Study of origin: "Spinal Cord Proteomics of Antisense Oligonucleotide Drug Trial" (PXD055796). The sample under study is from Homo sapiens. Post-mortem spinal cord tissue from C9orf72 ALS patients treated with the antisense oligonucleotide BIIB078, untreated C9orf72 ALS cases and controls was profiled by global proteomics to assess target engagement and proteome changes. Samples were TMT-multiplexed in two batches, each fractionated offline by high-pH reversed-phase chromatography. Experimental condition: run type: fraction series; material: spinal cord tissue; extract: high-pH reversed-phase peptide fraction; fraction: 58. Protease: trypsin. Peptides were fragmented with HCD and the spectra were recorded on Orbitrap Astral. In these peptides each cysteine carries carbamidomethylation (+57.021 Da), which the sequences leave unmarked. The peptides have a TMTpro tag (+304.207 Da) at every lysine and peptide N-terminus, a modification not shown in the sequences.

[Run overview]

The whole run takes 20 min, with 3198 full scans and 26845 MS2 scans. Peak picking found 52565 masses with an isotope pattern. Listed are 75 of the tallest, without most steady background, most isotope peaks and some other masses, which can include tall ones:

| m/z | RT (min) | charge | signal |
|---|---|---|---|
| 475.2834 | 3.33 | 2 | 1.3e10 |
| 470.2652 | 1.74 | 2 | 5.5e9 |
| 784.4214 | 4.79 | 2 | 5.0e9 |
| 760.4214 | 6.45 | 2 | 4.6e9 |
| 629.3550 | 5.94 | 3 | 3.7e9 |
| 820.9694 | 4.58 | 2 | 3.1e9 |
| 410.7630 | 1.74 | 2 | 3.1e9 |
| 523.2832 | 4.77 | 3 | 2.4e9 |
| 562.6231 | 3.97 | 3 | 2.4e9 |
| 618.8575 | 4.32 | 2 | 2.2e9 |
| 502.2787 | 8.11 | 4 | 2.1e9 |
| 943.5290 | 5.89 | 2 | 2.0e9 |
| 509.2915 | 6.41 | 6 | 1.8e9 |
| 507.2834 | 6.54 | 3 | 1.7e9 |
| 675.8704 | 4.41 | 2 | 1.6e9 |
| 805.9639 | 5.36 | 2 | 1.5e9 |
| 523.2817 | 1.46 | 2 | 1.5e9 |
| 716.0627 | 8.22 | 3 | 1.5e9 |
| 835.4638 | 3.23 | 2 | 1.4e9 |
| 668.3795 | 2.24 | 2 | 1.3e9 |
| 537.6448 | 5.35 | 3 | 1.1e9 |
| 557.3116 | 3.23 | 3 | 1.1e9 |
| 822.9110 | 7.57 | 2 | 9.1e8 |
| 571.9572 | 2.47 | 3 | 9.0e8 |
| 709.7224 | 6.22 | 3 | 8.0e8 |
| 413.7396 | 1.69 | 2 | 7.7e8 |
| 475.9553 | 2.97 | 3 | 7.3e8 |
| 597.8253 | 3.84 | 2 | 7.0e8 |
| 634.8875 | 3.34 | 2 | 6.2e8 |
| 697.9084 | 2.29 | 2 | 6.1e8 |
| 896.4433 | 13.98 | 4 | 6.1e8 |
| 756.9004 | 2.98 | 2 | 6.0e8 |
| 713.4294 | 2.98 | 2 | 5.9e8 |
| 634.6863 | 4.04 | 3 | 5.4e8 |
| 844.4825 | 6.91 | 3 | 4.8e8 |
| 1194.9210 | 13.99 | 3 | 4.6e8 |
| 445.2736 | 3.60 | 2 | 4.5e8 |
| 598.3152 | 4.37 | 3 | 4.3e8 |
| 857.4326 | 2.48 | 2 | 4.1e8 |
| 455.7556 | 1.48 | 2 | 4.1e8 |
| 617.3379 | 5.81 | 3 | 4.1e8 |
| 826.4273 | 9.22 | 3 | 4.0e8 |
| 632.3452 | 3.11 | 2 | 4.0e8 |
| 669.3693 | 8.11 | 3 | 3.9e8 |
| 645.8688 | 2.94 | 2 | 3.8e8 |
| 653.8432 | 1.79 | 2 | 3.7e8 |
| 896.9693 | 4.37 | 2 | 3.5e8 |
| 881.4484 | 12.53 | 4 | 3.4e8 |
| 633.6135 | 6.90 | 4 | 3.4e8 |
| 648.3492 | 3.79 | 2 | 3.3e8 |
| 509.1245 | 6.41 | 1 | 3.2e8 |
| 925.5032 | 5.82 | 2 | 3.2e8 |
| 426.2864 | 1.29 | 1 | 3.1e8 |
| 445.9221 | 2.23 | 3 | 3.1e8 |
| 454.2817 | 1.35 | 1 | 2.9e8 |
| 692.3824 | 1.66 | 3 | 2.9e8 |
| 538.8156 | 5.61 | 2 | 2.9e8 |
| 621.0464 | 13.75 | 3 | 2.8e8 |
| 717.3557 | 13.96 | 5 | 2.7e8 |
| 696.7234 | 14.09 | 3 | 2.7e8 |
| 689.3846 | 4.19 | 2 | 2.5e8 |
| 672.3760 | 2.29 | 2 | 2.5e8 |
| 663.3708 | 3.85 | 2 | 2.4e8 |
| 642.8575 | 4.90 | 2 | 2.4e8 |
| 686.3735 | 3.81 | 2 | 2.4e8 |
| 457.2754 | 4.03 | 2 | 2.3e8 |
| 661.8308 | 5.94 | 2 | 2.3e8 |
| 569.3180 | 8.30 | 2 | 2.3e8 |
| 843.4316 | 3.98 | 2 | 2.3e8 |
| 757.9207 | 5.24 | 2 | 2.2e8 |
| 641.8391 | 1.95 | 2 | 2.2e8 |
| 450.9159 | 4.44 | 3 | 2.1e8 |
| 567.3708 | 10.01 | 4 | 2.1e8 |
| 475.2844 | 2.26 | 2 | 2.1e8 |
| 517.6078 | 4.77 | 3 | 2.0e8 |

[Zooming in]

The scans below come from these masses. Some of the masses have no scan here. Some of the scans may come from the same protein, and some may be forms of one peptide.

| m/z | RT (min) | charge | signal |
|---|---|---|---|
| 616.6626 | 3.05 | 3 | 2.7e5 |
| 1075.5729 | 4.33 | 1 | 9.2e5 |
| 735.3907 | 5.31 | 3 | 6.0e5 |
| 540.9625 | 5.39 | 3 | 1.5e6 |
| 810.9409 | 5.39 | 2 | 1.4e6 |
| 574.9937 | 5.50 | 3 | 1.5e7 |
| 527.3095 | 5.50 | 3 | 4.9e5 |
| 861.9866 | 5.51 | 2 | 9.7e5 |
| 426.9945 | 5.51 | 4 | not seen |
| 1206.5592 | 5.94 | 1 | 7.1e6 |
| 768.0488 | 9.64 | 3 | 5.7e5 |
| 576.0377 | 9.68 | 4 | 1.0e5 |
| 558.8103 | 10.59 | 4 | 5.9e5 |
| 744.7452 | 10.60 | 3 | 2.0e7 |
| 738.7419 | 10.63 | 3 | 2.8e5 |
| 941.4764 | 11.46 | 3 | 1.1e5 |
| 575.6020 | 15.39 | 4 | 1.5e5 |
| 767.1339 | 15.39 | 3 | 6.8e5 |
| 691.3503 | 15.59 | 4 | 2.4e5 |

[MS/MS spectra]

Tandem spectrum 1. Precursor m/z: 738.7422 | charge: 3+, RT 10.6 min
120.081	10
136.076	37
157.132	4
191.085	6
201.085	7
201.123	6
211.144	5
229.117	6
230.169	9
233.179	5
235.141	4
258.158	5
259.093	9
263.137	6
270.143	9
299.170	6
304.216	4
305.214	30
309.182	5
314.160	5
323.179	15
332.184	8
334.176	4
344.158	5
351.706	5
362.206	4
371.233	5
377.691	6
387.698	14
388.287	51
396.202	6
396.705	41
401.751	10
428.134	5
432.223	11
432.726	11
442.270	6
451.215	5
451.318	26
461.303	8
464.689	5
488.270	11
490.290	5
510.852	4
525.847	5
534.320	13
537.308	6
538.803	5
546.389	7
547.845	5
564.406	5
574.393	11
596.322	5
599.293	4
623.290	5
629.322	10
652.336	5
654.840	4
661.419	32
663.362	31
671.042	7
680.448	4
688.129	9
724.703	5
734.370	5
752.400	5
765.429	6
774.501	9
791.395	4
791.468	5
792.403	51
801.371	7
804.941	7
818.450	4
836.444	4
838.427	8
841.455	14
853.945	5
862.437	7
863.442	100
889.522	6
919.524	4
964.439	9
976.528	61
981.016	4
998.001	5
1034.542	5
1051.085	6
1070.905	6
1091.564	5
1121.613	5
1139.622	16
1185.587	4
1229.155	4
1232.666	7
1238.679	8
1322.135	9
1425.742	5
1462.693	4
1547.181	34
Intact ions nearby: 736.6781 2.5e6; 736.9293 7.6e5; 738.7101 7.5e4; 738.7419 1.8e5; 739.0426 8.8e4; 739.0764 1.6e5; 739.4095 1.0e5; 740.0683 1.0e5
Call: AGTEEAIVYSDID(-h2o)LK (fairly confident, 90%)
Source protein: Omega-amidase NIT2 (NIT2, Q9NQR4)
What each peak is: 136.076 imm. Y | 305.214 cleaved tag | 451.318 y1+ | 534.320 b3+ | 546.389 y2-H2O+ | 564.406 y2+ | 661.419 y3+ | 663.362 b4+ | 774.501 y4+ | 792.403 b5+ | 863.442 b6+ | 889.522 y5+ | 976.528 b7+ | 1121.613 y7-H2O+ | 1139.622 y7+

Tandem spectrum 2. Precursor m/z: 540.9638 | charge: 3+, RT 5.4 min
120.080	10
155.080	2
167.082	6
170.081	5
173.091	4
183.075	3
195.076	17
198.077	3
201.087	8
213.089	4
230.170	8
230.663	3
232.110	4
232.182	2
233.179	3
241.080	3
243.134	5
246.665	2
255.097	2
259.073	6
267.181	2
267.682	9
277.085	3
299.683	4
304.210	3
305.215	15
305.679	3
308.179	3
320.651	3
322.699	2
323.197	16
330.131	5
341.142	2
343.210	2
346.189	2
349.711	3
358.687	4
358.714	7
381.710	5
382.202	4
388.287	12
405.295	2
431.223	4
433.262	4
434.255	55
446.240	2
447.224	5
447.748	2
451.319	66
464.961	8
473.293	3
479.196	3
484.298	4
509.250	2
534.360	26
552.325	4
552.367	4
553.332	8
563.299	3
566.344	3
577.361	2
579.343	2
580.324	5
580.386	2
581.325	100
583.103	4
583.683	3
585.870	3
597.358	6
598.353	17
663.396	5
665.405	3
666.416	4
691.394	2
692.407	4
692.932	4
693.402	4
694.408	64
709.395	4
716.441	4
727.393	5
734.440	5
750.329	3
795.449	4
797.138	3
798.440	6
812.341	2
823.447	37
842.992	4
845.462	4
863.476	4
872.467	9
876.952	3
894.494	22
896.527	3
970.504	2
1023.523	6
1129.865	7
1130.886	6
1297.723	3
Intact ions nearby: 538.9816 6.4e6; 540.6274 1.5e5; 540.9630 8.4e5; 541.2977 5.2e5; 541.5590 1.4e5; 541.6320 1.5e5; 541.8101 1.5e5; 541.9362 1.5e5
Call: EFIEAEM(ox)K (confident, 99%)
Source protein: NAD(P) transhydrogenase, mitochondrial (NNT, Q13423)
What each peak is: 120.080 imm. F | 173.091 EA-CO internal | 183.075 EA-H2O internal | 201.087 EA internal | 243.134 IE internal | 259.073 EM(ox)-H2O internal | 267.682 y2-CH4SO++ | 277.085 EM(ox) internal | 299.683 y2++ | 305.215 cleaved tag | 330.131 EAE internal | 434.255 b1+ | 451.319 y1+ | 534.360 y2-CH4SO+ | 553.332 a2+ | 581.325 b2+ | 598.353 y2+ | 663.396 y3-CH4SO+ | 666.416 a3+ | 694.408 b3+ | 709.395 y3-H2O+ | 727.393 y3+ | 734.440 y4-CH4SO+ | 798.440 y4+ | 823.447 b4+ | 863.476 y5-CH4SO+ | 894.494 b5+ | 1023.523 b6+

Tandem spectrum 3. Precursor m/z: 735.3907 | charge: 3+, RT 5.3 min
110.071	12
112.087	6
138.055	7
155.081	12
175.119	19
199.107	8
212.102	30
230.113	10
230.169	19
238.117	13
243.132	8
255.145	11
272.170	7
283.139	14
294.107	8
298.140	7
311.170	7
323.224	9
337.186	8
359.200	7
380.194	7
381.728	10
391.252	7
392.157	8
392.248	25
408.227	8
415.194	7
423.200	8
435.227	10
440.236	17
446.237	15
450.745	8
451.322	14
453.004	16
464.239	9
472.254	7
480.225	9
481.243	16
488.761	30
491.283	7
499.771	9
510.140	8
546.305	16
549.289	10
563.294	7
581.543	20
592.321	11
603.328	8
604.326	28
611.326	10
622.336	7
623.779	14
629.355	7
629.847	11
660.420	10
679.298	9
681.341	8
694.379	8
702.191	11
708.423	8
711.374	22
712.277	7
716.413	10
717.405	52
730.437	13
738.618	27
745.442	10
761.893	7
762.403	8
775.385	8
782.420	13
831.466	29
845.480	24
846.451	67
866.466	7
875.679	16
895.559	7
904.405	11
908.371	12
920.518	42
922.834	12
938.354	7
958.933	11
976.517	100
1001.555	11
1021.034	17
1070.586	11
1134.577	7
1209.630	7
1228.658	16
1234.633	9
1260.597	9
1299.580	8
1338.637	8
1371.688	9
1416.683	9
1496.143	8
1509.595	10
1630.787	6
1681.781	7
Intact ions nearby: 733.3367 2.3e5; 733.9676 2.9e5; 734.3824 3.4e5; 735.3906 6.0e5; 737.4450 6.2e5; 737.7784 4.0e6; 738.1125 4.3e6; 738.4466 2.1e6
Call: SPDLPNAASAPPAAAPEAPR (confident, 99%)
Source protein: Protein phosphatase 1J (PPM1J, Q5JR12)
What each peak is: 112.087 imm. R-NH3 | 175.119 y1+ | 212.102 AAS-H2O internal | 230.113 AAS internal | 255.145 y2-NH3+ | 272.170 y2+ | 283.139 PNA internal | 298.140 APE internal | 311.170 PAAA internal | 337.186 APPA internal | 392.248 b1+ | 408.227 PPAAA internal | 440.236 y9++ | 472.254 y4+ | 488.761 y10++ | 603.328 y13++ | 604.326 b3+ | 622.336 y6-H2O+ | 711.374 y7+ | 717.405 b4+ | 782.420 y8+ | 976.517 y10+ | 1070.586 b8+ | 1134.577 y12+ | 1228.658 b10+

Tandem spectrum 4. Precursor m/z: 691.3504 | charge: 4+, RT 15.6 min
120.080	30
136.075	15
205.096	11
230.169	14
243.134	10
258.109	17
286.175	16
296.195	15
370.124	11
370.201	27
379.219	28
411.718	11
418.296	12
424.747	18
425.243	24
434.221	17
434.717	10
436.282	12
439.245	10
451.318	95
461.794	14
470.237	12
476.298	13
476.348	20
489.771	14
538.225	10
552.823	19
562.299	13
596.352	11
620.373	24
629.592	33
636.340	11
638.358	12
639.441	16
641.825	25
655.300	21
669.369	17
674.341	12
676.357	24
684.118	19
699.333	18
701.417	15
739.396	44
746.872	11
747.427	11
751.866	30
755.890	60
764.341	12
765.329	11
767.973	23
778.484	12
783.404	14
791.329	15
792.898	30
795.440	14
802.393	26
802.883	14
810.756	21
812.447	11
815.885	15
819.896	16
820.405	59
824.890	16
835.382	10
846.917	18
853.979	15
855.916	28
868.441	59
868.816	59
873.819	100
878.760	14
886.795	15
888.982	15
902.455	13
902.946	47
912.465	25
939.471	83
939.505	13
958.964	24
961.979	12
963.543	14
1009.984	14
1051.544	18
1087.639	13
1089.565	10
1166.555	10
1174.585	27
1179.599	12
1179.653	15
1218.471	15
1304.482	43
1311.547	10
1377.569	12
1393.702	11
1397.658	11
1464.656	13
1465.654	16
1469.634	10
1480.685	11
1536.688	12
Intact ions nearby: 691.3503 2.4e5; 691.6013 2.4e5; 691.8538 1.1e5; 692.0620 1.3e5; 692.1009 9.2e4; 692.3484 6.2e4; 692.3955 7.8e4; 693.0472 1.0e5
Call: TAFDEAIAELDTLSEESYK with a sodium ion in place of a proton (+21.982 Da); the site is not settled (fairly confident, 90%)
Source protein: 14-3-3 protein zeta/delta (YWHAZ, P63104)
What each peak is: 120.080 imm. F | 136.075 imm. Y | 451.318 y1+ | 699.333 y9++ | 701.417 y3+ | 739.396 b4+ | 746.872 y10-H2O++ | 755.890 y10++ | 812.447 y4-H2O+ | 820.405 y11++ | 846.917 y12-H2O++ | 855.916 y12++ | 868.441 b5+ | 912.465 y13++ | 939.471 b6+ | 1397.658 y9+

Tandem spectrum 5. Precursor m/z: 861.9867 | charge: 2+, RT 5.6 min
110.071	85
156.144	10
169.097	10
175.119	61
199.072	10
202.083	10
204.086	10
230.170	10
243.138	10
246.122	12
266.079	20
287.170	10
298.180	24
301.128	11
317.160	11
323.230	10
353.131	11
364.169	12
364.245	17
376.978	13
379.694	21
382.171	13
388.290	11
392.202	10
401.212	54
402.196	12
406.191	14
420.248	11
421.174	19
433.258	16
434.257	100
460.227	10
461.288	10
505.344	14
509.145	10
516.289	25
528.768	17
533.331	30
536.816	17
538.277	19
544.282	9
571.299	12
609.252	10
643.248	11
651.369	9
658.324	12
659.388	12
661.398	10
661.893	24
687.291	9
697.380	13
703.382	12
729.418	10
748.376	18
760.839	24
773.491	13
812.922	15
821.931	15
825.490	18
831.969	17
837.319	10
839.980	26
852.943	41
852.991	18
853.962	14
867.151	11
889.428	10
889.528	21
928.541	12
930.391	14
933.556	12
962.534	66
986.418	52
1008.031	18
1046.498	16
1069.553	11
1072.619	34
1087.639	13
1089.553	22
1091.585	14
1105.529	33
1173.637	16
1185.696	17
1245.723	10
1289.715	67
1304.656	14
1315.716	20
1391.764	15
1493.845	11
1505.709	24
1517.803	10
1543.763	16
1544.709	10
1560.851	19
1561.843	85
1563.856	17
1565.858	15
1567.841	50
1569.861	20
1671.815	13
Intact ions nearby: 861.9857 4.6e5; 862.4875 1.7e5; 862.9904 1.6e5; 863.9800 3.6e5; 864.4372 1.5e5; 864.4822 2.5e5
Call: EVVETPLLHPER (confident, 99%)
Source protein: 26S proteasome regulatory subunit 7 (PSMC2, P35998)
What each peak is: 110.071 imm. H | 175.119 y1+ | 401.212 y3+ | 434.257 b1+ | 461.288 PLLH internal | 533.331 b2+ | 538.277 y4+ | 651.369 y5+ | 661.893 b9++ | 852.991 precursor-H2O++ | 962.534 y8+ | 1072.619 b7+ | 1091.585 y9+ | 1173.637 y10-NH3+ | 1185.696 b8+ | 1289.715 y11+

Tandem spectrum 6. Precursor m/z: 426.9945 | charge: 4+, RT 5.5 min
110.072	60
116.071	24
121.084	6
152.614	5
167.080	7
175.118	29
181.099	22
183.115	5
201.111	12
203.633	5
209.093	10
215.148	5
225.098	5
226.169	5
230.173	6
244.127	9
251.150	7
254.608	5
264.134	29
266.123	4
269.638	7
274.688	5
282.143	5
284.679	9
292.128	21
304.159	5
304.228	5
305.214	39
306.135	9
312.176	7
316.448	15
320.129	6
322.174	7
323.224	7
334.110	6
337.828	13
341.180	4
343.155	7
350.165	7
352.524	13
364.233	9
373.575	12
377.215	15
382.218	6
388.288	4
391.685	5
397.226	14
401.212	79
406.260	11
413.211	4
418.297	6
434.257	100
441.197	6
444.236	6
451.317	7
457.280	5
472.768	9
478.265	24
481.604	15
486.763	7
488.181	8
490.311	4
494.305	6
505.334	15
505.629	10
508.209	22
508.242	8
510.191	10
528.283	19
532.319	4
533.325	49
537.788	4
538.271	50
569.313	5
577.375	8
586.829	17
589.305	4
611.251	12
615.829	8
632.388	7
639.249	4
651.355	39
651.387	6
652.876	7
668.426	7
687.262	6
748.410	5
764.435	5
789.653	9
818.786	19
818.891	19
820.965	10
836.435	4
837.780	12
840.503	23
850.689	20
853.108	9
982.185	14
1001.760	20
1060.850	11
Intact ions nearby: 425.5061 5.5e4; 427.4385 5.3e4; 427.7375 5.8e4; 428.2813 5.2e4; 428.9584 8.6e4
Relative to scan 5, this peptide measures about 18.01 Da lighter. Shared peaks include scan 5's b1+, b2+, y1+, y3+, y4+ and y5+. Moved by the same mass, divided by the ion's charge: that scan's b9++ to 652.876.
Call: EVVET(-h2o)PLLHPER (leaning, 80%); else EVVE(-h2o)TPLLHPER (doubtful, 5%)
Source protein: 26S proteasome regulatory subunit 7 (PSMC2, P35998)
What each peak is for the leading candidate: 110.072 imm. H | 175.118 y1+ | 201.111 y3++ | 269.638 y4++ | 304.159 y2+ | 305.214 cleaved tag | 364.233 LLH internal | 401.212 y3+ | 406.260 a1+ | 434.257 b1+ | 472.768 y8++ | 505.334 a2+ | 528.283 y9-H2O++ | 533.325 b2+ | 538.271 y4+ | 586.829 y10++ | 632.388 b3+ | 651.355 y5+ | 652.876 b9++ | 764.435 y6+

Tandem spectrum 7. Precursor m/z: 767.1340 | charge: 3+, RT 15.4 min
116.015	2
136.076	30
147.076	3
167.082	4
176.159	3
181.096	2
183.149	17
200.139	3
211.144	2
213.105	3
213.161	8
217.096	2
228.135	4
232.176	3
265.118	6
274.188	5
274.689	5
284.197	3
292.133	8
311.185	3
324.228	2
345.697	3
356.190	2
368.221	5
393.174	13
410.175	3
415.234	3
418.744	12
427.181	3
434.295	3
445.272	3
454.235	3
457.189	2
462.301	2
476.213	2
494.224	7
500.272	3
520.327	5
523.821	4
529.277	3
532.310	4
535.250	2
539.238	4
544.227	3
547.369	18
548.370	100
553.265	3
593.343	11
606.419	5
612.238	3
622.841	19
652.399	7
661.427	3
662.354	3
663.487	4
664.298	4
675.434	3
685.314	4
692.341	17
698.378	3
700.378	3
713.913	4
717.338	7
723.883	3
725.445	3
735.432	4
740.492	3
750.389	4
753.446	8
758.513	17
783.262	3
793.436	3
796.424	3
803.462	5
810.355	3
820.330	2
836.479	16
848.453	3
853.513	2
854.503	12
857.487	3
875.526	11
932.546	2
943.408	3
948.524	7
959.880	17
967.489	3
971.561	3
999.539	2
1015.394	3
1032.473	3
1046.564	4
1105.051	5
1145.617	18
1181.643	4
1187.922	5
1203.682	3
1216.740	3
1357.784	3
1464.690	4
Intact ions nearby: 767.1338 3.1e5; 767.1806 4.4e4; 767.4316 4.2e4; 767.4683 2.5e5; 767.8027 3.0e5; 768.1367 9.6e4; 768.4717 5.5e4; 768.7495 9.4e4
Call: SFLTTYQVLALPIPK (confident, 99%)
Source protein: WD repeat and SOCS box-containing protein 2 (WSB2, Q9NYS7)
What each peak is: 136.076 imm. Y | 274.689 y2++ | 284.197 VLA internal | 324.228 LPI internal | 393.174 TYQ internal | 434.295 y1-NH3+ | 494.224 TTYQ internal | 548.370 y2+ | 652.399 b3+ | 735.432 b4-H2O+ | 753.446 b4+ | 758.513 y4+ | 836.479 b5-H2O+ | 854.503 b5+ | 999.539 b6-H2O+ | 1145.617 b7+ | 1357.784 b9+

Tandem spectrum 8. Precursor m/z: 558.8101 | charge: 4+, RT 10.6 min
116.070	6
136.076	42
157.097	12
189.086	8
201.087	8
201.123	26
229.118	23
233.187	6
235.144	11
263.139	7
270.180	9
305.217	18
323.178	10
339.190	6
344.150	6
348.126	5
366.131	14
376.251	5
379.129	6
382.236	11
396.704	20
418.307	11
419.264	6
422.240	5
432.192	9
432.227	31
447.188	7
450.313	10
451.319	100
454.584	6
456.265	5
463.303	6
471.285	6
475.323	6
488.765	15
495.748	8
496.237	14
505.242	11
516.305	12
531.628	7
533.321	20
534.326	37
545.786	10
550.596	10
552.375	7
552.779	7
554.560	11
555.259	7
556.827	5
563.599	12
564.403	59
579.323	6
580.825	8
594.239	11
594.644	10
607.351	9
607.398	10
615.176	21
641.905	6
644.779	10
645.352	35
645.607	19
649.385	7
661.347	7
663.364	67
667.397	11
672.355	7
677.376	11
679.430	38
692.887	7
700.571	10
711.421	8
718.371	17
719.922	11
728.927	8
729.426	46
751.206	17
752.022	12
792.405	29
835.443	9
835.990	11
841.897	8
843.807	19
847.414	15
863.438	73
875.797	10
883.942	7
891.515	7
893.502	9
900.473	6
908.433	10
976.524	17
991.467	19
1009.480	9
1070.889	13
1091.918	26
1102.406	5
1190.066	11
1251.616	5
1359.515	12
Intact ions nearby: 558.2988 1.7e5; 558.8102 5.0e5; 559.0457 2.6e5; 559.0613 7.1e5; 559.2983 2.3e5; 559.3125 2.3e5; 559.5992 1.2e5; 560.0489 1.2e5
Relative to scan 1, this peptide measures about 18.01 Da heavier. Recurring here: that scan's b3+, b4+, b5+, b6+, b7+, y1+ and y2+. Shifted by that mass: scan 1's y3+ to 679.430.
Call: AGTEEAIVYSDIDLK (confident, 99%)
Source protein: Omega-amidase NIT2 (NIT2, Q9NQR4)
What each peak is: 136.076 imm. Y | 305.217 cleaved tag | 366.131 YSD internal | 376.251 b1+ | 451.319 y1+ | 516.305 b3-H2O+ | 534.326 b3+ | 554.560 precursor-NH3++++ | 564.403 y2+ | 579.323 y7++ | 645.352 b4-H2O+ | 663.364 b4+ | 679.430 y3+ | 792.405 b5+ | 835.443 a6+ | 863.438 b6+ | 900.473 y13++ | 976.524 b7+

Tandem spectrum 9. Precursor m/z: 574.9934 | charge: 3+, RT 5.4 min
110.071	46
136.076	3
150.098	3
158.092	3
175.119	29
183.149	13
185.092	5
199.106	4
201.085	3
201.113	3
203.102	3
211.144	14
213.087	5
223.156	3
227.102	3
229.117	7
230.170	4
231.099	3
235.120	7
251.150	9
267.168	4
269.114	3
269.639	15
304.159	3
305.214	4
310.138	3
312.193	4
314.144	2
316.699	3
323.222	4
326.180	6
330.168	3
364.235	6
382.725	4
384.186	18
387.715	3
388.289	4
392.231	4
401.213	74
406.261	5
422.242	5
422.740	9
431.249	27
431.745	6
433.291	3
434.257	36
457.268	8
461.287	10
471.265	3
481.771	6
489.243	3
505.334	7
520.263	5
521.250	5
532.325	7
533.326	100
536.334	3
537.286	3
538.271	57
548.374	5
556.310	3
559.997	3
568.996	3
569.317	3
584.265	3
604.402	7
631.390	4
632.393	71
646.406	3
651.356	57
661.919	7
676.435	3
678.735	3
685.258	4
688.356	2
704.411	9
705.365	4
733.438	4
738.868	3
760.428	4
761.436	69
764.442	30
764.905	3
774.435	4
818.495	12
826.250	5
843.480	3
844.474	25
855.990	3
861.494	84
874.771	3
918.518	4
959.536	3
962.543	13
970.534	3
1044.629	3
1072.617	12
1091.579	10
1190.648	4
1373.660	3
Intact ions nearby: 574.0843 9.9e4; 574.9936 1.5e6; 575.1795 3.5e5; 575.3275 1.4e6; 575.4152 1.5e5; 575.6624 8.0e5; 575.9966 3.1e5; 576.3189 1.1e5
Same neutral mass as scan 5, in a different charge state and at about the same time. Recurring here: that scan's b2+, b7+, y1+, y3+, y4+, y5+, y8+ and y9+.
Call: EVVETPLLHPER (confident, 99%)
Source protein: 26S proteasome regulatory subunit 7 (PSMC2, P35998)
What each peak is: 110.071 imm. H | 158.092 y1-NH3+ | 175.119 y1+ | 183.149 PL-CO internal | 199.106 TP internal | 201.113 y3++ | 203.102 ET-CO internal | 211.144 PL internal | 213.087 ET-H2O internal | 223.156 LH-CO internal | 227.102 PE internal | 229.117 VE internal | 231.099 ET internal | 235.120 HP internal | 251.150 LH internal | 269.639 y4++ | 304.159 y2+ | 305.214 cleaved tag | 312.193 TPL internal | 326.180 y5++ | 364.235 LLH internal | 382.725 y6++ | 384.186 y3-NH3+ | 401.213 y3+ | 406.261 a1+ | 422.242 y7-H2O++ | 422.740 y7-NH3++ | 431.249 y7++ | 434.257 b1+ | 461.287 PLLH internal | 481.771 y8++ | 505.334 a2+ | 520.263 y4-H2O+ | 521.250 y4-NH3+ | 533.326 b2+ | 537.286 y9-H2O++ | 538.271 y4+ | 568.996 precursor-H2O+++ | 569.317 precursor-NH3+++ | 604.402 a3+ | 632.393 b3+ | 651.356 y5+ | 733.438 a4+ | 761.436 b4+ | 764.442 y6+ | 843.480 y7-H2O+ | 844.474 b5-H2O+ | 861.494 y7+ | 959.536 b6+ | 962.543 y8+ | 1044.629 a7+ | 1072.617 b7+ | 1091.579 y9+ | 1190.648 y10+

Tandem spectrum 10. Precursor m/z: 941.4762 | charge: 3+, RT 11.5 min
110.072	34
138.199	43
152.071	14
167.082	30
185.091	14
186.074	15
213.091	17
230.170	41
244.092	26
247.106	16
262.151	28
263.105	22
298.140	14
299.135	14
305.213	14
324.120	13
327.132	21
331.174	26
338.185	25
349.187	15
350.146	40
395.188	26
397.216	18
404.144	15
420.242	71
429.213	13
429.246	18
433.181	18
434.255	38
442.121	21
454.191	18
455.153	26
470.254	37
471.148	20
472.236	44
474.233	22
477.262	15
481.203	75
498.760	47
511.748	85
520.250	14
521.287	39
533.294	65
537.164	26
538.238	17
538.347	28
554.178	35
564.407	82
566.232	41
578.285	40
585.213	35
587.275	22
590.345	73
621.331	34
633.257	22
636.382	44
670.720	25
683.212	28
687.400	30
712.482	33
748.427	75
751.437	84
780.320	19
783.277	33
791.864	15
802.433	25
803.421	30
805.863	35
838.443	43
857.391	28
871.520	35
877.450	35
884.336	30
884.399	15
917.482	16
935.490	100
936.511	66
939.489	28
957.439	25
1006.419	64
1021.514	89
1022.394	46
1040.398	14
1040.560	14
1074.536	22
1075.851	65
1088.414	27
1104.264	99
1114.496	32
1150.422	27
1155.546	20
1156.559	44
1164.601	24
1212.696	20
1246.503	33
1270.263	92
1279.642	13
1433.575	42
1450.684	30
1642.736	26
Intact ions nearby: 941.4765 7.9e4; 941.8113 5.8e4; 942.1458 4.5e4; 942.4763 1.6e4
Call: N(deam)GLPDHTDPEDNEIVCFLK (confident, 99%)
Source protein: GTPase-activating protein and VPS9 domain-containing protein 1 (GAPVD1, Q14C86)
What each peak is: 110.072 imm. H | 305.213 cleaved tag | 420.242 b1+ | 470.254 b6++ | 477.262 b2+ | 564.407 y2+ | 578.285 b8++ | 590.345 b3+ | 687.400 b4+ | 802.433 b5+ | 805.863 b12++ | 871.520 y4+ | 935.490 precursor-H2O+++ | 939.489 b6+ | 1155.546 b8+ | 1164.601 y17-H2O++ | 1212.696 y7+

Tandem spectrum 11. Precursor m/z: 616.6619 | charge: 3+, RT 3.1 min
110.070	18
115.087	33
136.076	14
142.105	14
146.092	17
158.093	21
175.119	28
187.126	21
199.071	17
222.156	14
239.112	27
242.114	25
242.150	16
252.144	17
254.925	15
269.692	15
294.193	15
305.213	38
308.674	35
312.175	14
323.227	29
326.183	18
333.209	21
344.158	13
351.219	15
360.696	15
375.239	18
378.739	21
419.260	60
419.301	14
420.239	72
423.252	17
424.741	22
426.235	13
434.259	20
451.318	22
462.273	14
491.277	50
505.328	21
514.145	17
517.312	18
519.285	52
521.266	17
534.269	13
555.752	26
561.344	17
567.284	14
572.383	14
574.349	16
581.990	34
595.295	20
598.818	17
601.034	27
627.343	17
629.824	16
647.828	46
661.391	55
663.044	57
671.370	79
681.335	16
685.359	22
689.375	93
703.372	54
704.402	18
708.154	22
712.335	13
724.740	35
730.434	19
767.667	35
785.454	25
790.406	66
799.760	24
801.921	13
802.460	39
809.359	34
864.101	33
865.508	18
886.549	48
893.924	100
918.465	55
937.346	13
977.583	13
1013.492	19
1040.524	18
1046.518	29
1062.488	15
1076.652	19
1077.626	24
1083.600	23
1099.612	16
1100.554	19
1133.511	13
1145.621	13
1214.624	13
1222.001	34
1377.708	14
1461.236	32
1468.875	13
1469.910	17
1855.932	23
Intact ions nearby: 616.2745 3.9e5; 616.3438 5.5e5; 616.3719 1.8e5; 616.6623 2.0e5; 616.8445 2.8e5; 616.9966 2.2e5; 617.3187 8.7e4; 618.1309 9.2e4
Call: DAPTIQQSSPGSSLR (confident, 99%)
Source protein: Sialidase-3 (NEU3, Q9UQ49)
What each peak is: 158.093 y1-NH3+ | 175.119 y1+ | 242.114 SPG internal | 305.213 cleaved tag | 308.674 y6++ | 344.158 QQS internal | 375.239 y3+ | 420.239 b1+ | 462.273 y4+ | 491.277 b2+ | 519.285 y5+ | 671.370 b4-H2O+ | 685.359 y7-H2O+ | 689.375 b4+ | 703.372 y7+ | 790.406 y8+ | 802.460 b5+ | 918.465 y9+ | 1046.518 y10+ | 1145.621 b8+ | 1214.624 b9-H2O+

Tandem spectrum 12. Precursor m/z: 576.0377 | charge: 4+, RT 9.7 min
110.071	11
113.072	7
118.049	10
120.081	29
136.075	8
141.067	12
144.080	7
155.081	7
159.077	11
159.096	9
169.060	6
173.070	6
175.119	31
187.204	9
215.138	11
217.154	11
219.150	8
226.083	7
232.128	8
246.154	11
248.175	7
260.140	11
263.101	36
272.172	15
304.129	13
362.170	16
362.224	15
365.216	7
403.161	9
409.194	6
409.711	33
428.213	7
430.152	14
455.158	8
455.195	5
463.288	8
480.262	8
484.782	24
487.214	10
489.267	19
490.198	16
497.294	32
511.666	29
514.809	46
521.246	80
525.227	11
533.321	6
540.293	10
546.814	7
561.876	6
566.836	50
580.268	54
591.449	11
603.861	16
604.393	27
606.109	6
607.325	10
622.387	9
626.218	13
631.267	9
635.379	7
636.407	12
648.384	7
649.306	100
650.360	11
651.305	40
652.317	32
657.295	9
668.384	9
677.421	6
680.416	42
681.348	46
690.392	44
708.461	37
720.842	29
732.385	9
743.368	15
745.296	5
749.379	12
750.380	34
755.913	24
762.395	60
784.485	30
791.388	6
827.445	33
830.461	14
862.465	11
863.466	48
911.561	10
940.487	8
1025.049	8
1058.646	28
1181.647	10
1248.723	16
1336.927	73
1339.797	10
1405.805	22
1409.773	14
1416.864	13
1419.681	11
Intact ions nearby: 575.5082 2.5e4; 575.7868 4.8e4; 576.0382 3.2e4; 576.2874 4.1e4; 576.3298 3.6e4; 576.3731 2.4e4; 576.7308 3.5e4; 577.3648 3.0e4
Call: DCAVIEGQDFVLQCSVR at M+1 (confident, 99%)
Source protein: Myosin light chain kinase, smooth muscle (MYLK, Q15746)
What each peak is: 120.081 imm. F | 175.119 y1+ | 362.170 DFV internal | 428.213 IEGQ internal | 430.152 EGQD internal | 521.246 y4+ | 580.268 b2+ | 649.306 y5+ | 651.305 b3+ | 750.380 b4+ | 762.395 y6+ | 863.466 b5+ | 1419.681 y12-H2O+

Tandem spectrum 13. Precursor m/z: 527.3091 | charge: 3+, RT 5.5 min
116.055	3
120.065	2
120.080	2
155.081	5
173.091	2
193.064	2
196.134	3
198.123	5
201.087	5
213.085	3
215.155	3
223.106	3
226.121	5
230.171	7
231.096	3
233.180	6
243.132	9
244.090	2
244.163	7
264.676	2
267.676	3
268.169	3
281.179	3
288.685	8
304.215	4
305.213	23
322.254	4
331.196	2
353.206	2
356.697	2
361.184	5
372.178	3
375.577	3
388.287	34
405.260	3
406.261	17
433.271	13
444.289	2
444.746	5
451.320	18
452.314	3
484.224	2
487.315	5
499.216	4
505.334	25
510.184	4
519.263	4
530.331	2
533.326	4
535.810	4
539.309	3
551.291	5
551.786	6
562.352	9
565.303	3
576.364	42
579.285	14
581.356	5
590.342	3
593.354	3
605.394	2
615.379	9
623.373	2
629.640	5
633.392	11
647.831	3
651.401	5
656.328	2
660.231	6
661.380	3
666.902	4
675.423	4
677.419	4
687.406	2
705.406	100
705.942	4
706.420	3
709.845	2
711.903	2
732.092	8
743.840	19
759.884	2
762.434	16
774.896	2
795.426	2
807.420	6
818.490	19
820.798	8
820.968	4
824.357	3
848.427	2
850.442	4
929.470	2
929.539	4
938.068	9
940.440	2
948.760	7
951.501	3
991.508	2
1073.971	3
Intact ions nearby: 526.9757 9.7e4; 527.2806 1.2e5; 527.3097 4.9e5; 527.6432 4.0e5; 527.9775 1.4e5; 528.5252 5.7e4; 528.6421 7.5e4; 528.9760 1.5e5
Call: TVAELEAE(-h2o)K (tentative, 55%); else TVAELE(-h2o)AEK (doubtful, 35%)
Source protein: NAD(P) transhydrogenase, mitochondrial (NNT, Q13423)
What each peak is for the leading candidate: 173.091 AE-CO internal | 201.087 AE internal | 243.132 EL internal | 305.213 cleaved tag | 372.178 ELE internal | 406.261 b1+ | 451.320 y1+ | 487.315 b2-H2O+ | 505.334 b2+ | 562.352 y2+ | 576.364 b3+ | 615.379 y3-H2O+ | 633.392 y3+ | 677.419 a4+ | 687.406 b4-H2O+ | 705.406 b4+ | 762.434 y4+ | 818.490 b5+ | 929.539 b6-H2O+

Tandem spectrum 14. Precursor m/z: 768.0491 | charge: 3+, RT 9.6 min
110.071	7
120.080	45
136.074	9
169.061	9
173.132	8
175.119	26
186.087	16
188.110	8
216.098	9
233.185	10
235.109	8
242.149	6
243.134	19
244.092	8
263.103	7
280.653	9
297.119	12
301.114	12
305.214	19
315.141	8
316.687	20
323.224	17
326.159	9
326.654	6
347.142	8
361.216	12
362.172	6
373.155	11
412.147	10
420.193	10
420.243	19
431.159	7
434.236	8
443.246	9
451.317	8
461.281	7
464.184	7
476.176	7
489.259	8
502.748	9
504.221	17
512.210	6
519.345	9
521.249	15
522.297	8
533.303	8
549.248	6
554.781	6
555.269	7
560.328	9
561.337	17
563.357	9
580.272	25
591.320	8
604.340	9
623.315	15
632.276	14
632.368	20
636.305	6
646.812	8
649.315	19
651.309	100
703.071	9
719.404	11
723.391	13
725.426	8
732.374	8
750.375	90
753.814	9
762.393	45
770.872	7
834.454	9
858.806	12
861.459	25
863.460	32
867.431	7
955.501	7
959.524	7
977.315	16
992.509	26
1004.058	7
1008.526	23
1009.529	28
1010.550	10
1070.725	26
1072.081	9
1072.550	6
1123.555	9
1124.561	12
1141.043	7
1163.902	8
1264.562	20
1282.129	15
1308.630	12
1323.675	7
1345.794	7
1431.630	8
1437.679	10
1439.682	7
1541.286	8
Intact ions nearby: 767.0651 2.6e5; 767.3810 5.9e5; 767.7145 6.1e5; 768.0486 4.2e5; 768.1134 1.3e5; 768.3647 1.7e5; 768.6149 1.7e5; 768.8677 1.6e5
Call: DCAVIEGQDFVLQCSVR at M+2 (confident, 99%)
Source protein: Myosin light chain kinase, smooth muscle (MYLK, Q15746)
What each peak is: 120.080 imm. F | 175.119 y1+ | 186.087 GQ internal | 216.098 QD-CO internal | 235.109 DF-CO internal | 242.149 LQ internal | 243.134 IE internal | 244.092 QD internal | 263.103 DF internal | 301.114 GQD internal | 305.214 cleaved tag | 361.216 y3+ | 362.172 DFV internal | 420.243 b1+ | 504.221 y4-NH3+ | 521.249 y4+ | 580.272 b2+ | 623.315 a3+ | 632.276 y5-NH3+ | 649.315 y5+ | 651.309 b3+ | 732.374 b4-H2O+ | 750.375 b4+ | 762.393 y6+ | 861.459 y7+ | 863.460 b5+ | 992.509 b6+ | 1008.526 y8+ | 1009.529 y8+ isotope | 1123.555 y9+ | 1124.561 y9+ isotope | 1308.630 y11+ | 1437.679 y12+ | 1439.682 b10+

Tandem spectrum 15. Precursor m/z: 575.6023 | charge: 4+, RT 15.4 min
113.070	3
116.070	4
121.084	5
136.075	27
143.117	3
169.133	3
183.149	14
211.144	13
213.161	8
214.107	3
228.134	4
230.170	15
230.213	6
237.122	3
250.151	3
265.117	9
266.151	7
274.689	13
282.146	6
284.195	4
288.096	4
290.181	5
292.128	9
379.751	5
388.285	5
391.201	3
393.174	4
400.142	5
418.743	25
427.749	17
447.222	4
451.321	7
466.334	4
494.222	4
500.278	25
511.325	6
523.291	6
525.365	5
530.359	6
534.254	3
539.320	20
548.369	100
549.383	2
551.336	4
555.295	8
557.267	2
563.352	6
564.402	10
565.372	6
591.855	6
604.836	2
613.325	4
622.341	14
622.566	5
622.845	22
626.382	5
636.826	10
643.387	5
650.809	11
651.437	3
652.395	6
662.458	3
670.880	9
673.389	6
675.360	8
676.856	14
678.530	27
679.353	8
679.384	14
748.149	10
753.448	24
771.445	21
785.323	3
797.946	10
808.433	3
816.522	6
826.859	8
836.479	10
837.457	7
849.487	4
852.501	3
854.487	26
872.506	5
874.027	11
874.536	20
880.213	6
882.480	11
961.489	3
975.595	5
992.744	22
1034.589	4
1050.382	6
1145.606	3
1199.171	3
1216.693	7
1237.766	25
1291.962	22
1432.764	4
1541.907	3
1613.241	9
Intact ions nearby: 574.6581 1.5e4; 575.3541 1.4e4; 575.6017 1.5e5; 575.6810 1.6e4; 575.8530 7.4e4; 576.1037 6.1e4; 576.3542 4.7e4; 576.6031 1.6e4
The same neutral mass as scan 7, in a different charge state and at about the same time. Recurring here: that scan's b3+, b4+, b5+, b7+, y2+ and y2++.
Call: SFLTTYQVLALPIPK (confident, 99%)
Source protein: WD repeat and SOCS box-containing protein 2 (WSB2, Q9NYS7)
What each peak is: 136.075 imm. Y | 274.689 y2++ | 284.195 VLA internal | 379.751 y4++ | 393.174 TYQ internal | 451.321 y1+ | 494.222 TTYQ internal | 511.325 a2+ | 530.359 y2-H2O+ | 539.320 b2+ | 548.369 y2+ | 652.395 b3+ | 753.448 b4+ | 836.479 b5-H2O+ | 854.487 b5+ | 1145.606 b7+ | 1541.907 b11+

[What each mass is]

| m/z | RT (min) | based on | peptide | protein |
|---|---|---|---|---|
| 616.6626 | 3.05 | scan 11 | DAPTIQQSSPGSSLR | NEU3 |
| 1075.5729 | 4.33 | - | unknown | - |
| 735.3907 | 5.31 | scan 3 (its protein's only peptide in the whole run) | SPDLPNAASAPPAAAPEAPR | PPM1J (rests on one peptide) |
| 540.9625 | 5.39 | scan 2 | EFIEAEM(ox)K | NNT |
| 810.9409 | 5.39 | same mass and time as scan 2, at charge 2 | EFIEAEM(ox)K | NNT |
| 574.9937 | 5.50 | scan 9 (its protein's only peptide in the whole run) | EVVETPLLHPER | PSMC2 (rests on one peptide) |
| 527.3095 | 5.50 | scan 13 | TVAELEAE(-h2o)K (site uncertain) | NNT |
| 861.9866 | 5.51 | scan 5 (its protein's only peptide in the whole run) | EVVETPLLHPER | PSMC2 (rests on one peptide) |
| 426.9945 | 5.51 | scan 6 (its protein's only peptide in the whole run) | EVVET(-h2o)PLLHPER (site uncertain) | PSMC2 (rests on one peptide) |
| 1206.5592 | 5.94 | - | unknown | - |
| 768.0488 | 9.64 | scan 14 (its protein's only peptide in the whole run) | DCAVIEGQDFVLQCSVR at M+2 | MYLK (rests on one peptide) |
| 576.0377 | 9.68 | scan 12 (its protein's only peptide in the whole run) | DCAVIEGQDFVLQCSVR at M+1 | MYLK (rests on one peptide) |
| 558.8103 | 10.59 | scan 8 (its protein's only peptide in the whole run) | AGTEEAIVYSDIDLK | NIT2 (rests on one peptide) |
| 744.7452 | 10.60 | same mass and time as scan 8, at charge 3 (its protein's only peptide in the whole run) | AGTEEAIVYSDIDLK | NIT2 (rests on one peptide) |
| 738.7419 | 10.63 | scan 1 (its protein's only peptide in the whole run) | AGTEEAIVYSDID(-h2o)LK | NIT2 (rests on one peptide) |
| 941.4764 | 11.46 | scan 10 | N(deam)GLPDHTDPEDNEIVCFLK | GAPVD1 |
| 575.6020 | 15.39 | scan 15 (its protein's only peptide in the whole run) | SFLTTYQVLALPIPK | WSB2 (rests on one peptide) |
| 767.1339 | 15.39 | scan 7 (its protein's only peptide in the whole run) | SFLTTYQVLALPIPK | WSB2 (rests on one peptide) |
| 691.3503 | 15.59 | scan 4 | TAFDEAIAELDTLSEESYK, carrying a sodium ion in place of a proton (+21.982 Da) at an undetermined site | YWHAZ |

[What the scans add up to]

- Scans 2 and 13: 2 peptides of NAD(P) transhydrogenase, mitochondrial (NNT, Q13423). These scans cover residues 295-302 and 454-462 of its 1086 residues.